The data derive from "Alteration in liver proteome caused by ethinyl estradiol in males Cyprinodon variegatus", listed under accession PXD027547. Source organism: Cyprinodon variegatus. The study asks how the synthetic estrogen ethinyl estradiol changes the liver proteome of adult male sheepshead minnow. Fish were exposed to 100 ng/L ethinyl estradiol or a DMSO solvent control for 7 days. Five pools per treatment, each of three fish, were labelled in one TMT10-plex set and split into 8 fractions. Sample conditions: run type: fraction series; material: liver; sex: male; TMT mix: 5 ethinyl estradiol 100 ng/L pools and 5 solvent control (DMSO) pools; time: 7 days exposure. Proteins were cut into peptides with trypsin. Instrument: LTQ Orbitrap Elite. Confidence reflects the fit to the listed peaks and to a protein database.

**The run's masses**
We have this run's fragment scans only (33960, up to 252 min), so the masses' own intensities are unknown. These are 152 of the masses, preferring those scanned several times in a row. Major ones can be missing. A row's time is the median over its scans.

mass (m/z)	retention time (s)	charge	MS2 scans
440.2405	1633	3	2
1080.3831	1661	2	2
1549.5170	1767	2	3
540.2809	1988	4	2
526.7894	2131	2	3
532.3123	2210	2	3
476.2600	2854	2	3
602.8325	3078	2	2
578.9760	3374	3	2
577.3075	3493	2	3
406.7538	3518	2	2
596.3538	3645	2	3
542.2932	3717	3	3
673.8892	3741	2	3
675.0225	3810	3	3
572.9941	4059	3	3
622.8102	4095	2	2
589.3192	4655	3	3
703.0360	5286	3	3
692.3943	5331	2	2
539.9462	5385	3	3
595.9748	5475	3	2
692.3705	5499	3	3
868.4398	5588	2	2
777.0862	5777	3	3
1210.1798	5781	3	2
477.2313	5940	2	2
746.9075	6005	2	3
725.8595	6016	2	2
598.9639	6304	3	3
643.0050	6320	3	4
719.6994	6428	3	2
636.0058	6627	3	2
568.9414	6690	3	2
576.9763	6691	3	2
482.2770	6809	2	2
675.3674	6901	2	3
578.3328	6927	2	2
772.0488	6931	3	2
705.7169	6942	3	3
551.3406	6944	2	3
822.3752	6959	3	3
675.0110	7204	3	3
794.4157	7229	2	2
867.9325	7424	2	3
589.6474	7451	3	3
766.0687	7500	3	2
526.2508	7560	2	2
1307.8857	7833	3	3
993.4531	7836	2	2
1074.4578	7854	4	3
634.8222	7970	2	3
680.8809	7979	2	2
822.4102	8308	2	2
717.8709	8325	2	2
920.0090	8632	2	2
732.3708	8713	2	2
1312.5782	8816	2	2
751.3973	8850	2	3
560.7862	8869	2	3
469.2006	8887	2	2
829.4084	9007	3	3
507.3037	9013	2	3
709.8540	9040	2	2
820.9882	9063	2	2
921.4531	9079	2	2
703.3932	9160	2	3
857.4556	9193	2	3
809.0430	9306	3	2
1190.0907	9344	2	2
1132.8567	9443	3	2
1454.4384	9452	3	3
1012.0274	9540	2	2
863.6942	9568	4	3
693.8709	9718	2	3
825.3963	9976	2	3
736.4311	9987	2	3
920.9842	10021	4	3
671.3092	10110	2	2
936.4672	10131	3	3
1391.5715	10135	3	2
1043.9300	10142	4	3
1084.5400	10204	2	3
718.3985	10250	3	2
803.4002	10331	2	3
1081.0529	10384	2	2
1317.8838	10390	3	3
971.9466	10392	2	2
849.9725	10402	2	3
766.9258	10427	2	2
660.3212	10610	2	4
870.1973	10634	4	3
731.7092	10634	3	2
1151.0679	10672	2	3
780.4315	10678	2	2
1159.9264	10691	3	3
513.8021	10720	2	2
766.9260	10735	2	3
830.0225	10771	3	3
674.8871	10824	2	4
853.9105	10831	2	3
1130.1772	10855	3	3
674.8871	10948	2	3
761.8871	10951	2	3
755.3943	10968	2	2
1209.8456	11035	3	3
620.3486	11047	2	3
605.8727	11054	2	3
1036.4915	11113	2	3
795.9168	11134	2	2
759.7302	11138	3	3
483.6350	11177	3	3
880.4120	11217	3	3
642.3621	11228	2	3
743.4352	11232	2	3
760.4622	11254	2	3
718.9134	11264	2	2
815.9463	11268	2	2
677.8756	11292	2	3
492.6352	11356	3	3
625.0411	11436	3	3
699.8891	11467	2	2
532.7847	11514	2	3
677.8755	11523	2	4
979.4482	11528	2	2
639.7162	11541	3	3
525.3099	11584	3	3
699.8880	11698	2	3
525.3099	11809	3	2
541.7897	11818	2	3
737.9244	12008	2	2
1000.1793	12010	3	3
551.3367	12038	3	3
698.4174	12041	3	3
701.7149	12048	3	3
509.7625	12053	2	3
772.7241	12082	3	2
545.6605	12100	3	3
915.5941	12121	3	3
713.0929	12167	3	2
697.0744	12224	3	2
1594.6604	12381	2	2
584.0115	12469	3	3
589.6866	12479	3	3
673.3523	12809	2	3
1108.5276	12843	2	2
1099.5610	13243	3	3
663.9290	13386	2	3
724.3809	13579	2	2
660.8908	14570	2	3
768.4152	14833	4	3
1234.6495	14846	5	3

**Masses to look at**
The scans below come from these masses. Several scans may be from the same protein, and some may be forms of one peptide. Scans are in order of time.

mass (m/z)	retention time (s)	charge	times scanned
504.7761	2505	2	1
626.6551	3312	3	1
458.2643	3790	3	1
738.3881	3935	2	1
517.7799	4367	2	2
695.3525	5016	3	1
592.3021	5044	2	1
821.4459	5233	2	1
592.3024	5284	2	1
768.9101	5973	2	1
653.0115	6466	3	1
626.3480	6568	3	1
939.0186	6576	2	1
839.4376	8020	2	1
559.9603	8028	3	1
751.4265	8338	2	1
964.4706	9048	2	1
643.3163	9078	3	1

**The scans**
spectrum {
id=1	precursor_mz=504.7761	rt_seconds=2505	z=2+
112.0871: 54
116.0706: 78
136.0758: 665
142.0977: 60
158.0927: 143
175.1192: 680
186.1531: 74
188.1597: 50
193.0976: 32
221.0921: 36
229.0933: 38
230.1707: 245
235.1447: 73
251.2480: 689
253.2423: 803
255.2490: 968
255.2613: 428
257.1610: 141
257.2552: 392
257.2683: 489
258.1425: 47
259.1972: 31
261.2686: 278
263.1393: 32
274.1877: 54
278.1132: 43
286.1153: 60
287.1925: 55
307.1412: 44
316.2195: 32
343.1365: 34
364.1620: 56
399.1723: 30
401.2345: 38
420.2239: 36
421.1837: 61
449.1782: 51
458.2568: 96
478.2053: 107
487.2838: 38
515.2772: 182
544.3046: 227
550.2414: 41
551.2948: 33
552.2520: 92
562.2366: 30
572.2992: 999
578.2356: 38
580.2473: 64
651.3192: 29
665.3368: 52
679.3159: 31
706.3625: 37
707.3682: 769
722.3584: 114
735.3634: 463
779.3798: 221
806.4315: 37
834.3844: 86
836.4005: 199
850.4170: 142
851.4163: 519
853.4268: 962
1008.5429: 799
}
Putative peptide: (tmt)-GGGGGGYVR (0.99)
From: ATPase inhibitor, mitochondrial (A0A3Q2D9N0)
Identified fragments: 175.12 = y1 +R, 274.19 = y2 +V, 551.29 = y5 +GGY, 665.34 = y7 +GG, 722.36 = y8 +G, 287.19 = b1 +(tmt)-G, 401.23 = b3 +GG, 458.26 = b4 +G, 515.28 = b5 +G, 572.30 = b6 +G, 735.36 = b7 +Y, 158.09 = y1-NH3, 257.16 = y2-NH3, 420.22 = y3-NH3, 259.20 = a1, 316.22 = a2, 487.28 = a5, 544.30 = a6, 707.37 = a7, 1008.54 = precursor, 229.09 = int(GGGG), 278.11 = int(GGY), 112.09 = imm R-NH3, 136.08 = imm Y, 230.17 = cleaved tag

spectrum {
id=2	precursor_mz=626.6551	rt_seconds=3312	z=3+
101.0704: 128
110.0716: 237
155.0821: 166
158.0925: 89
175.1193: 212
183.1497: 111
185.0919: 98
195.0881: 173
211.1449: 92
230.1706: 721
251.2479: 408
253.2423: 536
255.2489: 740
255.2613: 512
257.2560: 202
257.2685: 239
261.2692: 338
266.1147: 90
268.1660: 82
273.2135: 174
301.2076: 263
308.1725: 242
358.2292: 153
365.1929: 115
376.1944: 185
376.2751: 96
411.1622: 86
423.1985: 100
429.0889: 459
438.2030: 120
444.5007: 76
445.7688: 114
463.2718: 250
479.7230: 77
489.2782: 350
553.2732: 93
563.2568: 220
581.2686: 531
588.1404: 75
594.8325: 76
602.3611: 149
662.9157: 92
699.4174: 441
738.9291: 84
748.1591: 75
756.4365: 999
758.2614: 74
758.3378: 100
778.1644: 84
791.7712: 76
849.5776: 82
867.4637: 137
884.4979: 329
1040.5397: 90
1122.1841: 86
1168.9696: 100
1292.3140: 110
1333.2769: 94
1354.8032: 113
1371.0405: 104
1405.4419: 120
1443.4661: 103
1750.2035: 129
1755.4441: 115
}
Putative peptide: LGHGSEPNTTQGPLINSR (0.99)
From: Succinate-semialdehyde dehydrogenase, mitochondrial (A0A3Q2E5H8)
Identified fragments: 175.12 = y1 +R, 376.19 = y3 +NS, 489.28 = y4 +I, 602.36 = y5 +L, 699.42 = y6 +P, 756.44 = y7 +G, 884.50 = y8 +Q, 308.17 = b3 +LGH, 365.19 = b4 +G, 581.27 = b6 +SE, 158.09 = y1-NH3, 867.46 = y8-NH3, 563.26 = b6-H2O, 438.20 = b9-H2O++, 553.27 = a6, 268.17 = int(GPL), 411.16 = int(HGSE), 101.07 = imm Q, 110.07 = imm H

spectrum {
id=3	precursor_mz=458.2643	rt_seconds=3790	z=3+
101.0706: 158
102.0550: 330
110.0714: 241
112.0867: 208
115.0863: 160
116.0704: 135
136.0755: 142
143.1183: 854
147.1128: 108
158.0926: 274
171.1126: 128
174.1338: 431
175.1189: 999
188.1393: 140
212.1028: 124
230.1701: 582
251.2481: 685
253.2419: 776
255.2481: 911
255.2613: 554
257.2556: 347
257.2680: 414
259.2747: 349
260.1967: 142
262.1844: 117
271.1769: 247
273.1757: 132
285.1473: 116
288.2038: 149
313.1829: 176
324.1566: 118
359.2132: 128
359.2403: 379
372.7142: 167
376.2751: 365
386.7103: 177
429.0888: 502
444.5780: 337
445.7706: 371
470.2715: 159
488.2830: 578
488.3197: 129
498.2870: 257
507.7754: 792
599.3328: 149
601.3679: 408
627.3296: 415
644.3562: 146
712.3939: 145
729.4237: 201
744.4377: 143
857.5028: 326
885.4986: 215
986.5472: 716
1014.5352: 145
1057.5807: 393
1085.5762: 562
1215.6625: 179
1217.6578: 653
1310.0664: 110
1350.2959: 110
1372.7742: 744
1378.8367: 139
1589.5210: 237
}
Putative peptide: (tmt)-EREQLEALR (0.99)
From: ATPase inhibitor, mitochondrial (A0A3Q2D9N0)
Identified fragments: 175.12 = y1 +R, 288.20 = y2 +L, 359.24 = y3 +A, 488.28 = y4 +E, 601.37 = y5 +L, 729.42 = y6 +Q, 359.21 = b1 +(tmt)-E, 644.36 = b3 +RE, 386.71 = b4++ +Q, 885.50 = b5 +L, 1014.54 = b6 +E, 507.78 = b6++, 1085.58 = b7 +A, 158.09 = y1-NH3, 271.18 = y2-NH3, 470.27 = y4-H2O, 712.39 = y6-NH3, 498.29 = b2-NH3, 627.33 = b3-NH3, 857.50 = a5, 986.55 = a6, 1057.58 = a7, 1372.77 = precursor, 101.07 = imm Q, 102.06 = imm E, 112.09 = imm R-NH3, 230.17 = cleaved tag

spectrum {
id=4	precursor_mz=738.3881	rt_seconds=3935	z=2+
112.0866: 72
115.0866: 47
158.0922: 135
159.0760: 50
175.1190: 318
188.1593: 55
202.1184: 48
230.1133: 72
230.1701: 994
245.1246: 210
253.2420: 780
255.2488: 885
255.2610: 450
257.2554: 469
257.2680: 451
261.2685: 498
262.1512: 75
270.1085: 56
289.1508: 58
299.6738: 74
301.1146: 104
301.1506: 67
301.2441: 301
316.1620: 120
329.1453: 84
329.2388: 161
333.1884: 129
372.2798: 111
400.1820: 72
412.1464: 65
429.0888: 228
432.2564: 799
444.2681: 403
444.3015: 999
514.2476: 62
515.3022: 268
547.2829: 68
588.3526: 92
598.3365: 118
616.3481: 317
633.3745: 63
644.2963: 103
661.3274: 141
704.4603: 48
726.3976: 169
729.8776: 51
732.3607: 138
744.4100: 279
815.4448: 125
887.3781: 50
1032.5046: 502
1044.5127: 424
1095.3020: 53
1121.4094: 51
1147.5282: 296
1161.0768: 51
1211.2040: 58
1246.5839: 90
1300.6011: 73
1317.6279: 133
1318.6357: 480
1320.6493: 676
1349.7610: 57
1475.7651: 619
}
Putative peptide: (tmt)-VDATQANDVASR (0.99)
From: Protein disulfide-isomerase A4 (A0A3Q2CL01)
Identified fragments: 175.12 = y1 +R, 262.15 = y2 +S, 333.19 = y3 +A, 432.26 = y4 +V, 547.28 = y5 +D, 661.33 = y6 +N, 732.36 = y7 +A, 1032.50 = y10 +ATQ, 1147.53 = y11 +D, 329.24 = b1 +(tmt)-V, 444.27 = b2 +D, 515.30 = b3 +A, 616.35 = b4 +T, 744.41 = b5 +Q, 815.44 = b6 +A, 1044.51 = b8 +ND, 158.09 = y1-NH3, 245.12 = y2-NH3, 316.16 = y3-NH3, 644.30 = y6-NH3, 598.34 = b4-H2O, 726.40 = b5-H2O, 301.24 = a1, 588.35 = a4, 729.88 = precursor-NH3++, 1475.77 = precursor, 301.11 = int(AND), 301.15 = int(ATQ), 329.15 = int(NDV), 400.18 = int(ANDV), 112.09 = imm R-NH3, 230.17 = cleaved tag

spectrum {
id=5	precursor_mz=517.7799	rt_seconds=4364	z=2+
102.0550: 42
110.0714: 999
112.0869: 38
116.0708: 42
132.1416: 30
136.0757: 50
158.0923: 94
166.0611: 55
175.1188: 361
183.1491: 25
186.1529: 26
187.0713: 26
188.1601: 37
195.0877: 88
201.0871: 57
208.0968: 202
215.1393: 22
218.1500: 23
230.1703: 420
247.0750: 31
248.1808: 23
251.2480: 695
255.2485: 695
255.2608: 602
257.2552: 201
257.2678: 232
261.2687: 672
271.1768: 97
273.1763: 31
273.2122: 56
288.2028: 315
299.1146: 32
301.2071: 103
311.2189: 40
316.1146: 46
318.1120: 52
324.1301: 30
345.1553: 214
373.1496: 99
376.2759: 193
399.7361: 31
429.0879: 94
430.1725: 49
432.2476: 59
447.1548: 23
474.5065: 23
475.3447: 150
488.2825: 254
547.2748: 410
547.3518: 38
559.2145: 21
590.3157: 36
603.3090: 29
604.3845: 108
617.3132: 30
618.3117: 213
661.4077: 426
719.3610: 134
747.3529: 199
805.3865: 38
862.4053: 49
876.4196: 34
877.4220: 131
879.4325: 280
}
Putative peptide: (tmt)-AMDAELR (0.99)
From: Succinate-semialdehyde dehydrogenase, mitochondrial (A0A3Q2E5H8)
Identified fragments: 175.12 = y1 +R, 288.20 = y2 +L, 488.28 = y4 +AE, 603.31 = y5 +D, 301.21 = b1 +(tmt)-A, 432.25 = b2 +M, 547.27 = b3 +D, 618.31 = b4 +A, 747.35 = b5 +E, 158.09 = y1-NH3, 271.18 = y2-NH3, 273.21 = a1, 590.32 = a4, 719.36 = a5, 316.11 = int(DAE), 318.11 = int(MDA), 447.15 = int(MDAE), 102.06 = imm E, 112.09 = imm R-NH3, 230.17 = cleaved tag

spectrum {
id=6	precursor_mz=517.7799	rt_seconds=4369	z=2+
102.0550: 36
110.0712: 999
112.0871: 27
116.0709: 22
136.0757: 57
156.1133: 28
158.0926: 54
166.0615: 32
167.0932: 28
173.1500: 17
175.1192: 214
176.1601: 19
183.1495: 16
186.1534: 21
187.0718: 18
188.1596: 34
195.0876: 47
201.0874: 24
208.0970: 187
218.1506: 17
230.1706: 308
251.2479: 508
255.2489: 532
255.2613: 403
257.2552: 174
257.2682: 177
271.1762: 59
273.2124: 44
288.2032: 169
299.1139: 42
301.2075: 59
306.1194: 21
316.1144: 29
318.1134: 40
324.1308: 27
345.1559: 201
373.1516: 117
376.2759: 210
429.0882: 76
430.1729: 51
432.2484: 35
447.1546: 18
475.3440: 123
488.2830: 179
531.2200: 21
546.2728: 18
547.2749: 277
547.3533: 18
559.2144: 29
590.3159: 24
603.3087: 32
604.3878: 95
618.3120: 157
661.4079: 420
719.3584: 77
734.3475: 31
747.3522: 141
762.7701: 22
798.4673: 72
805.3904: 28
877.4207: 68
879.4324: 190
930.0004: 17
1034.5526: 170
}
Same precursor as scan 5 and at about the same time. Shared peaks include scan 5's b2, b3, b4, b5, y1, y2, y4 and y5.
Putative peptide: (tmt)-AMDAELR (0.99)
From: Succinate-semialdehyde dehydrogenase, mitochondrial (A0A3Q2E5H8)
Identified fragments: 175.12 = y1 +R, 288.20 = y2 +L, 488.28 = y4 +AE, 603.31 = y5 +D, 734.35 = y6 +M, 301.21 = b1 +(tmt)-A, 432.25 = b2 +M, 547.27 = b3 +D, 618.31 = b4 +A, 747.35 = b5 +E, 158.09 = y1-NH3, 271.18 = y2-NH3, 273.21 = a1, 590.32 = a4, 719.36 = a5, 1034.55 = precursor, 102.06 = imm E, 112.09 = imm R-NH3, 230.17 = cleaved tag

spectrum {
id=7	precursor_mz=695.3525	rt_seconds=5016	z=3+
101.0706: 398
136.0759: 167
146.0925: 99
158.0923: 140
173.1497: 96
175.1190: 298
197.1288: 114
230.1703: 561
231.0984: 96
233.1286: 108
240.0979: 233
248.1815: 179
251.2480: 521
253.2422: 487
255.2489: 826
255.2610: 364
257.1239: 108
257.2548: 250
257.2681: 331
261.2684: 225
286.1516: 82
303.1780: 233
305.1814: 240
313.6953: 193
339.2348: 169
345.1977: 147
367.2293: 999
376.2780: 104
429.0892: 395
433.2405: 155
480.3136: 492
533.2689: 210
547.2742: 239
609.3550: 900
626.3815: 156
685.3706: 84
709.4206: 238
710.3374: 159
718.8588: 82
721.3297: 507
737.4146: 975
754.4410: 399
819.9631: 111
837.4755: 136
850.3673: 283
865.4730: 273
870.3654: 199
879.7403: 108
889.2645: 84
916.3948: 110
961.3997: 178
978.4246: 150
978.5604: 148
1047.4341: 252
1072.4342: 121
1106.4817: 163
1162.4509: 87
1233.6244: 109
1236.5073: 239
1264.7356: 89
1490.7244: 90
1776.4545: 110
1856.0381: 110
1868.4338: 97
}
Putative peptide: (tmt)-HIEQQLQQEGMTEAGR (0.99)
From: Hexose-6-phosphate dehydrogenase (glucose 1-dehydrogenase) (A0A3Q2CHZ9)
Identified fragments: 175.12 = y1 +R, 303.18 = y3 +AG, 533.27 = y5 +TE, 721.33 = y7 +GM, 850.37 = y8 +E, 978.42 = y9 +Q, 1106.48 = y10 +Q, 367.23 = b1 +(tmt)-H, 480.31 = b2 +I, 609.36 = b3 +E, 305.18 = b3++, 737.41 = b4 +Q, 865.47 = b5 +Q, 433.24 = b5++, 978.56 = b6 +L, 158.09 = y1-NH3, 286.15 = y3-NH3, 961.40 = y9-NH3, 339.23 = a1, 709.42 = a4, 837.48 = a5, 231.10 = int(TE), 257.12 = int(QQ), 101.07 = imm Q, 230.17 = cleaved tag

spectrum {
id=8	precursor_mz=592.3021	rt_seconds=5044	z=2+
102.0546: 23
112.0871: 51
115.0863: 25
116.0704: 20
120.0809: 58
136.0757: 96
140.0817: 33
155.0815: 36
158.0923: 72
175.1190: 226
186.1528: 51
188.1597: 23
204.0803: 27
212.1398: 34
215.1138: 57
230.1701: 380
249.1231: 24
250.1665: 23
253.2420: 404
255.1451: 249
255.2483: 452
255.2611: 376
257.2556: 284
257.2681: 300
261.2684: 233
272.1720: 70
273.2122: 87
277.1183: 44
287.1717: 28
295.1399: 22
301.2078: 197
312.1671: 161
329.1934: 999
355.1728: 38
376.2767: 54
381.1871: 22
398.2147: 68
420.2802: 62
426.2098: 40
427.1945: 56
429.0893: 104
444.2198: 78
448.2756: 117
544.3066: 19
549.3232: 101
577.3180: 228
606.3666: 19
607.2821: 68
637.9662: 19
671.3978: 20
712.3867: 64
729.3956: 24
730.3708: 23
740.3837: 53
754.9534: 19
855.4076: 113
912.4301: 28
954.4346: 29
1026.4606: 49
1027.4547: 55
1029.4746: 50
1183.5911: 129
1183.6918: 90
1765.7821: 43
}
Putative peptide: (tmt)-AFEYN(deam)GPR (0.99)
From: Protein disulfide-isomerase A4 (A0A3Q2CL01)
Identified fragments: 175.12 = y1 +R, 272.17 = y2 +P, 329.19 = y3 +G, 444.22 = y4 +N(deam), 607.28 = y5 +Y, 301.21 = b1 +(tmt)-A, 448.28 = b2 +F, 577.32 = b3 +E, 740.38 = b4 +Y, 855.41 = b5 +N(deam), 912.43 = b6 +G, 158.09 = y1-NH3, 255.15 = y2-NH3, 312.17 = y3-NH3, 426.21 = y4-H2O, 427.19 = y4-NH3, 273.21 = a1, 420.28 = a2, 549.32 = a3, 712.39 = a4, 1183.59 = precursor, 155.08 = int(GP), 249.12 = int(FE-CO), 277.12 = int(FE), 102.05 = imm E, 112.09 = imm R-NH3, 120.08 = imm F, 136.08 = imm Y, 230.17 = cleaved tag

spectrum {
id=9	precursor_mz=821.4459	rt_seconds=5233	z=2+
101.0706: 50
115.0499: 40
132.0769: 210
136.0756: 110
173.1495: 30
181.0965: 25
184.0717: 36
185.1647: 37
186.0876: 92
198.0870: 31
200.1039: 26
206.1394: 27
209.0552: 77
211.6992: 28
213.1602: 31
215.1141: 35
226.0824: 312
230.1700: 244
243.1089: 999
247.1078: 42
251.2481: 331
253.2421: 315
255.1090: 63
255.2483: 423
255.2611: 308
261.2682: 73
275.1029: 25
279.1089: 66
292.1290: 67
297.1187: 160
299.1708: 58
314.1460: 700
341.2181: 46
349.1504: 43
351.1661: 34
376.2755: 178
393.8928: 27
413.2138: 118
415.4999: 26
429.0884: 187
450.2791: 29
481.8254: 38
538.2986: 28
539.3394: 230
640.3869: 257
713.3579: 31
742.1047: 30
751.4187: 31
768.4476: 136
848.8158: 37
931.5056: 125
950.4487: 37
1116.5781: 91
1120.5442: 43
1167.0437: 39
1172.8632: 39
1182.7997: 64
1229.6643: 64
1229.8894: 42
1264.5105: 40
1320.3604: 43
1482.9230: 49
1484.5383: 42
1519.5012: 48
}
Putative peptide: NQAVIGQYQTYK(tmt) (0.99)
From: Hexose-6-phosphate dehydrogenase (glucose 1-dehydrogenase) (A0A3Q2CHZ9)
Identified fragments: 376.28 = y1 +K(tmt), 539.34 = y2 +Y, 640.39 = y3 +T, 768.45 = y4 +Q, 931.51 = y5 +Y, 1116.58 = y7 +GQ, 1229.66 = y8 +I, 243.11 = b2 +NQ, 314.15 = b3 +A, 413.21 = b4 +V, 751.42 = y4-NH3, 226.08 = b2-NH3, 297.12 = b3-NH3, 215.11 = a2, 185.16 = int(VI-CO), 186.09 = int(GQ), 200.10 = int(QA), 213.16 = int(VI), 292.13 = int(QY), 299.17 = int(QAV), 341.22 = int(AVIG), 349.15 = int(GQY), 101.07 = imm Q, 136.08 = imm Y, 230.17 = cleaved tag

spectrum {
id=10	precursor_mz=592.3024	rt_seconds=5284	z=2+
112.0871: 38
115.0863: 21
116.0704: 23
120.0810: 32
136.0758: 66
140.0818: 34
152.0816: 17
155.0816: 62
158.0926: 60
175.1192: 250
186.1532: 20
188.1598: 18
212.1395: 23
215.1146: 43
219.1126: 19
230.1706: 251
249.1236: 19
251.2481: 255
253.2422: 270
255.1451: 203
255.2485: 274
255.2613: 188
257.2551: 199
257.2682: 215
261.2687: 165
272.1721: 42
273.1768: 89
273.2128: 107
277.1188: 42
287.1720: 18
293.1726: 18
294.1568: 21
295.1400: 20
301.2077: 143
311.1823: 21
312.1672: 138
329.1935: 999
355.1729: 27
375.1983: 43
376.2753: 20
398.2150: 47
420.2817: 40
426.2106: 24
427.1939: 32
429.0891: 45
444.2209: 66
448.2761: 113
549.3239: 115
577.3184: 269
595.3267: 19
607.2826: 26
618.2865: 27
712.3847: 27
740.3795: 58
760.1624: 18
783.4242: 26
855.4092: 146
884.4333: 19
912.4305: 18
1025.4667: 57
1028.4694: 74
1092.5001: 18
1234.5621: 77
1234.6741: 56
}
The same precursor as scan 8, but 4 min later. Recurring here: scan 8's b4, b5, b6, y1, y2, y3, y4 and y5.
Putative peptide: (tmt)-AFEYN(deam)GPR (0.99)
From: Protein disulfide-isomerase A4 (A0A3Q2CL01)
Identified fragments: 175.12 = y1 +R, 272.17 = y2 +P, 329.19 = y3 +G, 444.22 = y4 +N(deam), 607.28 = y5 +Y, 301.21 = b1 +(tmt)-A, 448.28 = b2 +F, 577.32 = b3 +E, 740.38 = b4 +Y, 855.41 = b5 +N(deam), 912.43 = b6 +G, 158.09 = y1-NH3, 255.15 = y2-NH3, 311.18 = y3-H2O, 312.17 = y3-NH3, 426.21 = y4-H2O, 427.19 = y4-NH3, 273.21 = a1, 420.28 = a2, 549.32 = a3, 712.38 = a4, 884.43 = a6, 155.08 = int(GP), 249.12 = int(FE-CO), 277.12 = int(FE), 112.09 = imm R-NH3, 120.08 = imm F, 136.08 = imm Y, 230.17 = cleaved tag

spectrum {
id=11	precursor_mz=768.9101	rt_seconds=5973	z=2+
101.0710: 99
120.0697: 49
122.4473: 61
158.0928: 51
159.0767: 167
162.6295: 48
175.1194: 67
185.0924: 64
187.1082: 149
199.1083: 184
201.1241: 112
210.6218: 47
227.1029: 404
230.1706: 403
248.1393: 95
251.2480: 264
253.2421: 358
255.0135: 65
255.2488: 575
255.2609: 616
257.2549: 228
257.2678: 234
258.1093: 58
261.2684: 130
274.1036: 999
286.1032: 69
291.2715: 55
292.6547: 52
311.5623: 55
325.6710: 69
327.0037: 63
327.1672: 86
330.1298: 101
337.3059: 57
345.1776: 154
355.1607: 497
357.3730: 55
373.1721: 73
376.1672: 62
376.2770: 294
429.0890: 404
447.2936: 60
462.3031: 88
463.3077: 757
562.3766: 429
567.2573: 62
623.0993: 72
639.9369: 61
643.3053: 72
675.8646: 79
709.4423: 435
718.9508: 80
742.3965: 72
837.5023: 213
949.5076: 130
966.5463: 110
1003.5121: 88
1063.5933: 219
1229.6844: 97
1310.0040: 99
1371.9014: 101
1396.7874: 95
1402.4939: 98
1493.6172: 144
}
Putative peptide: TGDVTPEQFVSK(tmt) (0.99)
From: Glucosamine 6-phosphate N-acetyltransferase (A0A3Q2CDN4)
Identified fragments: 376.28 = y1 +K(tmt), 463.31 = y2 +S, 562.38 = y3 +V, 709.44 = y4 +F, 837.50 = y5 +Q, 966.55 = y6 +E, 1063.59 = y7 +P, 159.08 = b2 +TG, 274.10 = b3 +D, 373.17 = b4 +V, 355.16 = b4-H2O, 345.18 = a4, 101.07 = imm Q, 230.17 = cleaved tag

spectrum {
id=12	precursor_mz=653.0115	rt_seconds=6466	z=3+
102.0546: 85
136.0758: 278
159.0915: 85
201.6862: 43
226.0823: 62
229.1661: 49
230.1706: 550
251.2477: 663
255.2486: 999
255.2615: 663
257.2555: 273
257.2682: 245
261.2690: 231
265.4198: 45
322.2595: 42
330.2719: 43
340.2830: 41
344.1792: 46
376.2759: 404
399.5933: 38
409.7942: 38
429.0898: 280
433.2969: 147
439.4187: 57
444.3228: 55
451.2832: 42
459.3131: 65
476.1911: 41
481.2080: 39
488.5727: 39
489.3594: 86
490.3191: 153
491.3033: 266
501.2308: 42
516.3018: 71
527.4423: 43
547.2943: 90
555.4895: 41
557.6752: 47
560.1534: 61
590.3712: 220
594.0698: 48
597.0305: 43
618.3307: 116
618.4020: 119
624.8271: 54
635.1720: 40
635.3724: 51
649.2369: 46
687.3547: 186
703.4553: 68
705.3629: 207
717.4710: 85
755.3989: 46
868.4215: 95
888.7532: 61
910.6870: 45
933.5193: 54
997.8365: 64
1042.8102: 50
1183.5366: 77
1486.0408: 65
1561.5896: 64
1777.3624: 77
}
Putative peptide: (tmt)-TDTASYEGEALVDK(tmt) (0.99)
From: Complement component C9 (A0A3Q2C6D0)
Identified fragments: 376.28 = y1 +K(tmt), 491.30 = y2 +D, 590.37 = y3 +V, 703.46 = y4 +L, 547.29 = b3 +(tmt)-TDT, 618.33 = b4 +A, 705.36 = b5 +S, 868.42 = b6 +Y, 1183.54 = b9 +EGE, 687.35 = b5-H2O, 102.05 = imm E, 136.08 = imm Y, 230.17 = cleaved tag

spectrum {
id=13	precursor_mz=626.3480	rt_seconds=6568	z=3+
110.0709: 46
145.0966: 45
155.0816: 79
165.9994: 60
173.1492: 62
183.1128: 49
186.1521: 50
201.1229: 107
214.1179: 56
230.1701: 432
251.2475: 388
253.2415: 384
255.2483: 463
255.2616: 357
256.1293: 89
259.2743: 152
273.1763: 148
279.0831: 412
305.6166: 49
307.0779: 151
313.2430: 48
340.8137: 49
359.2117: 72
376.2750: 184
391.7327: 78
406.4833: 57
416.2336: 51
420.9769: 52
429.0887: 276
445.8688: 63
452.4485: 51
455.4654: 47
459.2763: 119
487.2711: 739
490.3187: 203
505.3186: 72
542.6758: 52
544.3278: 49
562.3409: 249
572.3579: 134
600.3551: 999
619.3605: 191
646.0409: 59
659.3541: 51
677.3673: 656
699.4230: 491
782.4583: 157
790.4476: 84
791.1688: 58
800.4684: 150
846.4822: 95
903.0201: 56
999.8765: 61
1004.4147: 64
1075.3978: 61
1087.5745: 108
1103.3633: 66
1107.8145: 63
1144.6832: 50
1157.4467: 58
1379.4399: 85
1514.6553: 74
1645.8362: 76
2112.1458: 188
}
Putative peptide: (tmt)-EGALVTATDIN(deam)GEK(tmt) (0.90)
From: Dehydrogenase/reductase SDR family member 6 (A0A3Q2CY95)
Identified fragments: 376.28 = y1 +K(tmt), 505.32 = y2 +E, 562.34 = y3 +G, 677.37 = y4 +N(deam), 790.45 = y5 +I, 359.21 = b1 +(tmt)-E, 416.23 = b2 +G, 487.27 = b3 +A, 600.36 = b4 +L, 699.42 = b5 +V, 800.47 = b6 +T, 1087.57 = b9 +ATD, 544.33 = y3-H2O, 659.35 = y4-H2O, 782.46 = b6-H2O, 459.28 = a3, 572.36 = a4, 183.11 = int(VT-H2O), 201.12 = int(VT), 230.17 = cleaved tag

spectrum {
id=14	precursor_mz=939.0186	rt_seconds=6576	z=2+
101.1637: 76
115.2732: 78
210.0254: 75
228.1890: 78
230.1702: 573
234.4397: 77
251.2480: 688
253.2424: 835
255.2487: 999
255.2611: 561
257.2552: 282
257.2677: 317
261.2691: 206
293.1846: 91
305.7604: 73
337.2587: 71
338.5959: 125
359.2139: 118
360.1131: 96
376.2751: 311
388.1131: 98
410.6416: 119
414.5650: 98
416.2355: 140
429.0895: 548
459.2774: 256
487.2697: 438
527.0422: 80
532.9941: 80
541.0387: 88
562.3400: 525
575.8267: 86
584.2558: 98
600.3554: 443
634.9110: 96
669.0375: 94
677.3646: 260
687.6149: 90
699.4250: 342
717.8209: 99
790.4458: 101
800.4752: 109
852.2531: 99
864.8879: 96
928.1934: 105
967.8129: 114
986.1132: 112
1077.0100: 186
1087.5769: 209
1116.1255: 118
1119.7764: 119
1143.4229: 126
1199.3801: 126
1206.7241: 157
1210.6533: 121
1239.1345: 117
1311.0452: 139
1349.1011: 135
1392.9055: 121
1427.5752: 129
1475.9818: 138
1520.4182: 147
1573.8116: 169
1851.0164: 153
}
Same neutral mass as scan 13, at another charge and at about the same time. Recurring here: scan 13's b4, b5, b6, b9, y1, y3, y4 and y5.
Putative peptide: (tmt)-EGALVTATDIN(deam)GEK(tmt) (0.90)
From: Dehydrogenase/reductase SDR family member 6 (A0A3Q2CY95)
Identified fragments: 376.28 = y1 +K(tmt), 562.34 = y3 +GE, 677.36 = y4 +N(deam), 790.45 = y5 +I, 359.21 = b1 +(tmt)-E, 416.24 = b2 +G, 487.27 = b3 +A, 600.36 = b4 +L, 699.43 = b5 +V, 800.48 = b6 +T, 1087.58 = b9 +ATD, 459.28 = a3, 230.17 = cleaved tag

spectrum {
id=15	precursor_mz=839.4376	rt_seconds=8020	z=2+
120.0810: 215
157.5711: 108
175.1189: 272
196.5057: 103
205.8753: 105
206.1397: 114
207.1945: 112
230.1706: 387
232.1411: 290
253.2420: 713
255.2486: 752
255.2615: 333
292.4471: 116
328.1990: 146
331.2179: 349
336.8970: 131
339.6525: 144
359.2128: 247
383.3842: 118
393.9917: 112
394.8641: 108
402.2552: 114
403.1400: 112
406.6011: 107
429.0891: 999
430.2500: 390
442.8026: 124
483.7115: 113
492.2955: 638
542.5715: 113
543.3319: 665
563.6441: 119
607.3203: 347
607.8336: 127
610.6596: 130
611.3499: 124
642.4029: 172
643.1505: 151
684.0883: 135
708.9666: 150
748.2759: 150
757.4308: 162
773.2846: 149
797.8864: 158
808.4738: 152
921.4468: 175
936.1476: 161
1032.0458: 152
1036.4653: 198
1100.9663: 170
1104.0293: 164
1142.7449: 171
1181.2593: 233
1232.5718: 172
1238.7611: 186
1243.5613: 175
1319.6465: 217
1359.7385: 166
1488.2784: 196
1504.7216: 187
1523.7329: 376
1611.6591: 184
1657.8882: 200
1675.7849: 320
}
Putative peptide: (tmt)-EALVDQADDFIGR (0.99)
From: Cytochrome P450 2F5-like (A0A3Q2FQF3)
Identified fragments: 175.12 = y1 +R, 232.14 = y2 +G, 492.30 = y4 +FI, 607.32 = y5 +D, 921.45 = y8 +QAD, 1036.47 = y9 +D, 1319.65 = y12 +ALV, 359.21 = b1 +(tmt)-E, 430.25 = b2 +A, 543.33 = b3 +L, 642.40 = b4 +V, 757.43 = b5 +D, 328.20 = y3-NH3, 331.22 = a1, 402.26 = a2, 120.08 = imm F, 230.17 = cleaved tag

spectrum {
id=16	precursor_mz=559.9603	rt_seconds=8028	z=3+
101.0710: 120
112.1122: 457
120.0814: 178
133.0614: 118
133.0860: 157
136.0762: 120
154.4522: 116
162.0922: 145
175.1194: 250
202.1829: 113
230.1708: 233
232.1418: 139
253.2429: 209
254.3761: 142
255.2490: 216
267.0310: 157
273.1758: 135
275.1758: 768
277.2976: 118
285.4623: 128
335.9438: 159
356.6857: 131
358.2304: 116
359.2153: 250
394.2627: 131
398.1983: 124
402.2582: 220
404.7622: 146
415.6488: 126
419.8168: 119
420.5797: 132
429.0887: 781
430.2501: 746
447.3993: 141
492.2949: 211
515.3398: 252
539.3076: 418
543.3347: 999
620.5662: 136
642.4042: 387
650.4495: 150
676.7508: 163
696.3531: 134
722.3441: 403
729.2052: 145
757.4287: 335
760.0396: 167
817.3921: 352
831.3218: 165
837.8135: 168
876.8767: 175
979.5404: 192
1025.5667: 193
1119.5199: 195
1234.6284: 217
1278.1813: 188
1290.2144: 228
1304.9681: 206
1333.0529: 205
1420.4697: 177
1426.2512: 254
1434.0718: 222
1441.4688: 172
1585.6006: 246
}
Same neutral mass as scan 15, in a different charge state and at about the same time. Shared peaks include that scan's b1, b2, b3, b4, b5, y1, y2 and y4.
Putative peptide: (tmt)-EALVDQADDFIGR (0.99)
From: Cytochrome P450 2F5-like (A0A3Q2FQF3)
Identified fragments: 175.12 = y1 +R, 232.14 = y2 +G, 492.29 = y4 +FI, 722.34 = y6 +DD, 359.22 = b1 +(tmt)-E, 430.25 = b2 +A, 543.33 = b3 +L, 642.40 = b4 +V, 757.43 = b5 +D, 402.26 = a2, 515.34 = a3, 101.07 = imm Q, 120.08 = imm F, 230.17 = cleaved tag

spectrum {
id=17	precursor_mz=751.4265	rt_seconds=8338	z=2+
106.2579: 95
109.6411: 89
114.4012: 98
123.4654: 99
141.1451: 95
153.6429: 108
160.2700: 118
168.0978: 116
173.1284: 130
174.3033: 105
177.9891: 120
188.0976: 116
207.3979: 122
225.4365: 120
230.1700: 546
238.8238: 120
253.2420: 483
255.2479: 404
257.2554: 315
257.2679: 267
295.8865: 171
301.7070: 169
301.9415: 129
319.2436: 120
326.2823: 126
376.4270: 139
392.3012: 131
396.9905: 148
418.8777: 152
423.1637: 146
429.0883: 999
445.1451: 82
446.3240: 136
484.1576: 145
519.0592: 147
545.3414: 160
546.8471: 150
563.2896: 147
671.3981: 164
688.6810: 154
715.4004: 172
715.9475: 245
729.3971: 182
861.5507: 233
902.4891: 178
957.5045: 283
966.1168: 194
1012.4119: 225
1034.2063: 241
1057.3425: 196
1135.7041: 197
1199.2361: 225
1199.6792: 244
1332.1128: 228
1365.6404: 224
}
Putative peptide: (tmt)-IQEEIDTVIGR (0.90)
From: Cytochrome P450 2F5-like (A0A3Q2FQF3)
Identified fragments: 545.34 = y5, 902.49 = y8 +EID, 729.40 = b4, 957.50 = b6 +ID, 230.17 = cleaved tag

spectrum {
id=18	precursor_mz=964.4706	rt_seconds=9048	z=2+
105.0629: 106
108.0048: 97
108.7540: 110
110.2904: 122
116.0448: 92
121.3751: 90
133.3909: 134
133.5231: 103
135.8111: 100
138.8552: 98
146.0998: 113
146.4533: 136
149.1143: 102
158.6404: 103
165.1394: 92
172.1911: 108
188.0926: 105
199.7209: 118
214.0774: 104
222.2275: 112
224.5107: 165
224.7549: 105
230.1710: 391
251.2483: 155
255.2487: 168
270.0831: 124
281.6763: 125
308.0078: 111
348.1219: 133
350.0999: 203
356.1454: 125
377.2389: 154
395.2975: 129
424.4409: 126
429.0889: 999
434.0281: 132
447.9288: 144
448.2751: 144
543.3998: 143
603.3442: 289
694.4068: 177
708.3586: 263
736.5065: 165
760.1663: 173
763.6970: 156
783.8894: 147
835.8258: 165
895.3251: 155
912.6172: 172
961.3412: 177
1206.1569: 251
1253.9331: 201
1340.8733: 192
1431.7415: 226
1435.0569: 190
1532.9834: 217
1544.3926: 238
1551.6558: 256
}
Putative peptide: (tmt)-FAMEPEEFDSEVLR (0.90)
From: Protein disulfide-isomerase A4 (A0A3Q2CL01)
Identified fragments: 603.34 = y5, 377.24 = b1 +(tmt)-F, 448.28 = b2 +A, 708.36 = b4 +ME, 230.17 = cleaved tag

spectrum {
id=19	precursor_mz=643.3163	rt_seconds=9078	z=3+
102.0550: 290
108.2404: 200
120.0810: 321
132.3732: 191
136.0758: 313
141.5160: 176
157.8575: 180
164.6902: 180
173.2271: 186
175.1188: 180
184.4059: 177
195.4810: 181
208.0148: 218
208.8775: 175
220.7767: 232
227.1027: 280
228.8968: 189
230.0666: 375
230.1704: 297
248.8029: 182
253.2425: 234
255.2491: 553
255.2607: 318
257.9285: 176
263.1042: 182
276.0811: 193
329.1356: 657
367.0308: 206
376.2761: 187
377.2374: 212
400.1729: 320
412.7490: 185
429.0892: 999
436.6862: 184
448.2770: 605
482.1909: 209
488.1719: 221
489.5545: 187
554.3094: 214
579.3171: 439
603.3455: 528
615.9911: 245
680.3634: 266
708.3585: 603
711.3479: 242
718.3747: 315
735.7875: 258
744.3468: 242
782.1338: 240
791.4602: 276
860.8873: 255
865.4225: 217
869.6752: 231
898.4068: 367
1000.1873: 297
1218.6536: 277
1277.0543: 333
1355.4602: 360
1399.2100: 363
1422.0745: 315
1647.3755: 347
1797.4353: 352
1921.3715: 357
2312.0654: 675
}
The same neutral mass as scan 18, at another charge. The peaks in common include scan 18's b1, b2, b4 and y5.
Putative peptide: (tmt)-FAMEPEEFDSEVLR (0.99)
From: Protein disulfide-isomerase A4 (A0A3Q2CL01)
Identified fragments: 175.12 = y1 +R, 603.35 = y5, 718.37 = y6 +D, 377.24 = b1 +(tmt)-F, 448.28 = b2 +A, 579.32 = b3 +M, 708.36 = b4 +E, 680.36 = a4, 102.06 = imm E, 120.08 = imm F, 230.17 = cleaved tag

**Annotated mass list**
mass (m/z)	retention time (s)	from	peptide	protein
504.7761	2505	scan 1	(tmt)-GGGGGGYVR	ATPase inhibitor, mitochondrial (A0A3Q2D9N0)
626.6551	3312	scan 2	LGHGSEPNTTQGPLINSR	Succinate-semialdehyde dehydrogenase, mitochondrial (A0A3Q2E5H8)
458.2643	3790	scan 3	(tmt)-EREQLEALR	ATPase inhibitor, mitochondrial (A0A3Q2D9N0)
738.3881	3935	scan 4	(tmt)-VDATQANDVASR	Protein disulfide-isomerase A4 (A0A3Q2CL01)
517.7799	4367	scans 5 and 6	(tmt)-AMDAELR	Succinate-semialdehyde dehydrogenase, mitochondrial (A0A3Q2E5H8)
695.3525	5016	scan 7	(tmt)-HIEQQLQQEGMTEAGR	Hexose-6-phosphate dehydrogenase (glucose 1-dehydrogenase) (A0A3Q2CHZ9)
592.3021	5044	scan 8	(tmt)-AFEYN(deam)GPR	Protein disulfide-isomerase A4 (A0A3Q2CL01)
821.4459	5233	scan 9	NQAVIGQYQTYK(tmt)	Hexose-6-phosphate dehydrogenase (glucose 1-dehydrogenase) (A0A3Q2CHZ9)
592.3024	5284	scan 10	(tmt)-AFEYN(deam)GPR	Protein disulfide-isomerase A4 (A0A3Q2CL01)
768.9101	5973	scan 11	TGDVTPEQFVSK(tmt)	Glucosamine 6-phosphate N-acetyltransferase (A0A3Q2CDN4)
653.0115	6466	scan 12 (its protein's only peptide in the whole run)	(tmt)-TDTASYEGEALVDK(tmt)	Complement component C9 (A0A3Q2C6D0) (rests on one peptide)
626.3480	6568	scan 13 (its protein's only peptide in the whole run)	(tmt)-EGALVTATDIN(deam)GEK(tmt)	Dehydrogenase/reductase SDR family member 6 (A0A3Q2CY95) (rests on one peptide)
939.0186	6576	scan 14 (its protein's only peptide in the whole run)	(tmt)-EGALVTATDIN(deam)GEK(tmt)	Dehydrogenase/reductase SDR family member 6 (A0A3Q2CY95) (rests on one peptide)
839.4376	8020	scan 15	(tmt)-EALVDQADDFIGR	Cytochrome P450 2F5-like (A0A3Q2FQF3)
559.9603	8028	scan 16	(tmt)-EALVDQADDFIGR	Cytochrome P450 2F5-like (A0A3Q2FQF3)
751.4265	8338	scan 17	(tmt)-IQEEIDTVIGR	Cytochrome P450 2F5-like (A0A3Q2FQF3)
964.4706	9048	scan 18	(tmt)-FAMEPEEFDSEVLR	Protein disulfide-isomerase A4 (A0A3Q2CL01)
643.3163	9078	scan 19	(tmt)-FAMEPEEFDSEVLR	Protein disulfide-isomerase A4 (A0A3Q2CL01)

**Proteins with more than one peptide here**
- Scans 1 and 3: 2 peptides of ATPase inhibitor, mitochondrial (A0A3Q2D9N0). These scans cover residues 35-43 and 65-73 of its 108 residues.
- Scans 2, 5 and 6: 2 peptides of Succinate-semialdehyde dehydrogenase, mitochondrial (A0A3Q2E5H8). These scans cover residues 341-365 of its 475 residues.
- Scans 4, 8, 10, 18 and 19: 3 peptides of Protein disulfide-isomerase A4 (A0A3Q2CL01). These scans cover residues 112-123, 255-262 and 478-491 of its 636 residues.
- Scans 7 and 9: 2 peptides of Hexose-6-phosphate dehydrogenase (glucose 1-dehydrogenase) (A0A3Q2CHZ9). These scans cover residues 128-143 and 311-322 of its 790 residues.
- Scans 15, 16 and 17: 2 peptides of Cytochrome P450 2F5-like (A0A3Q2FQF3). These scans cover residues 85-97 and 323-333 of its 490 residues.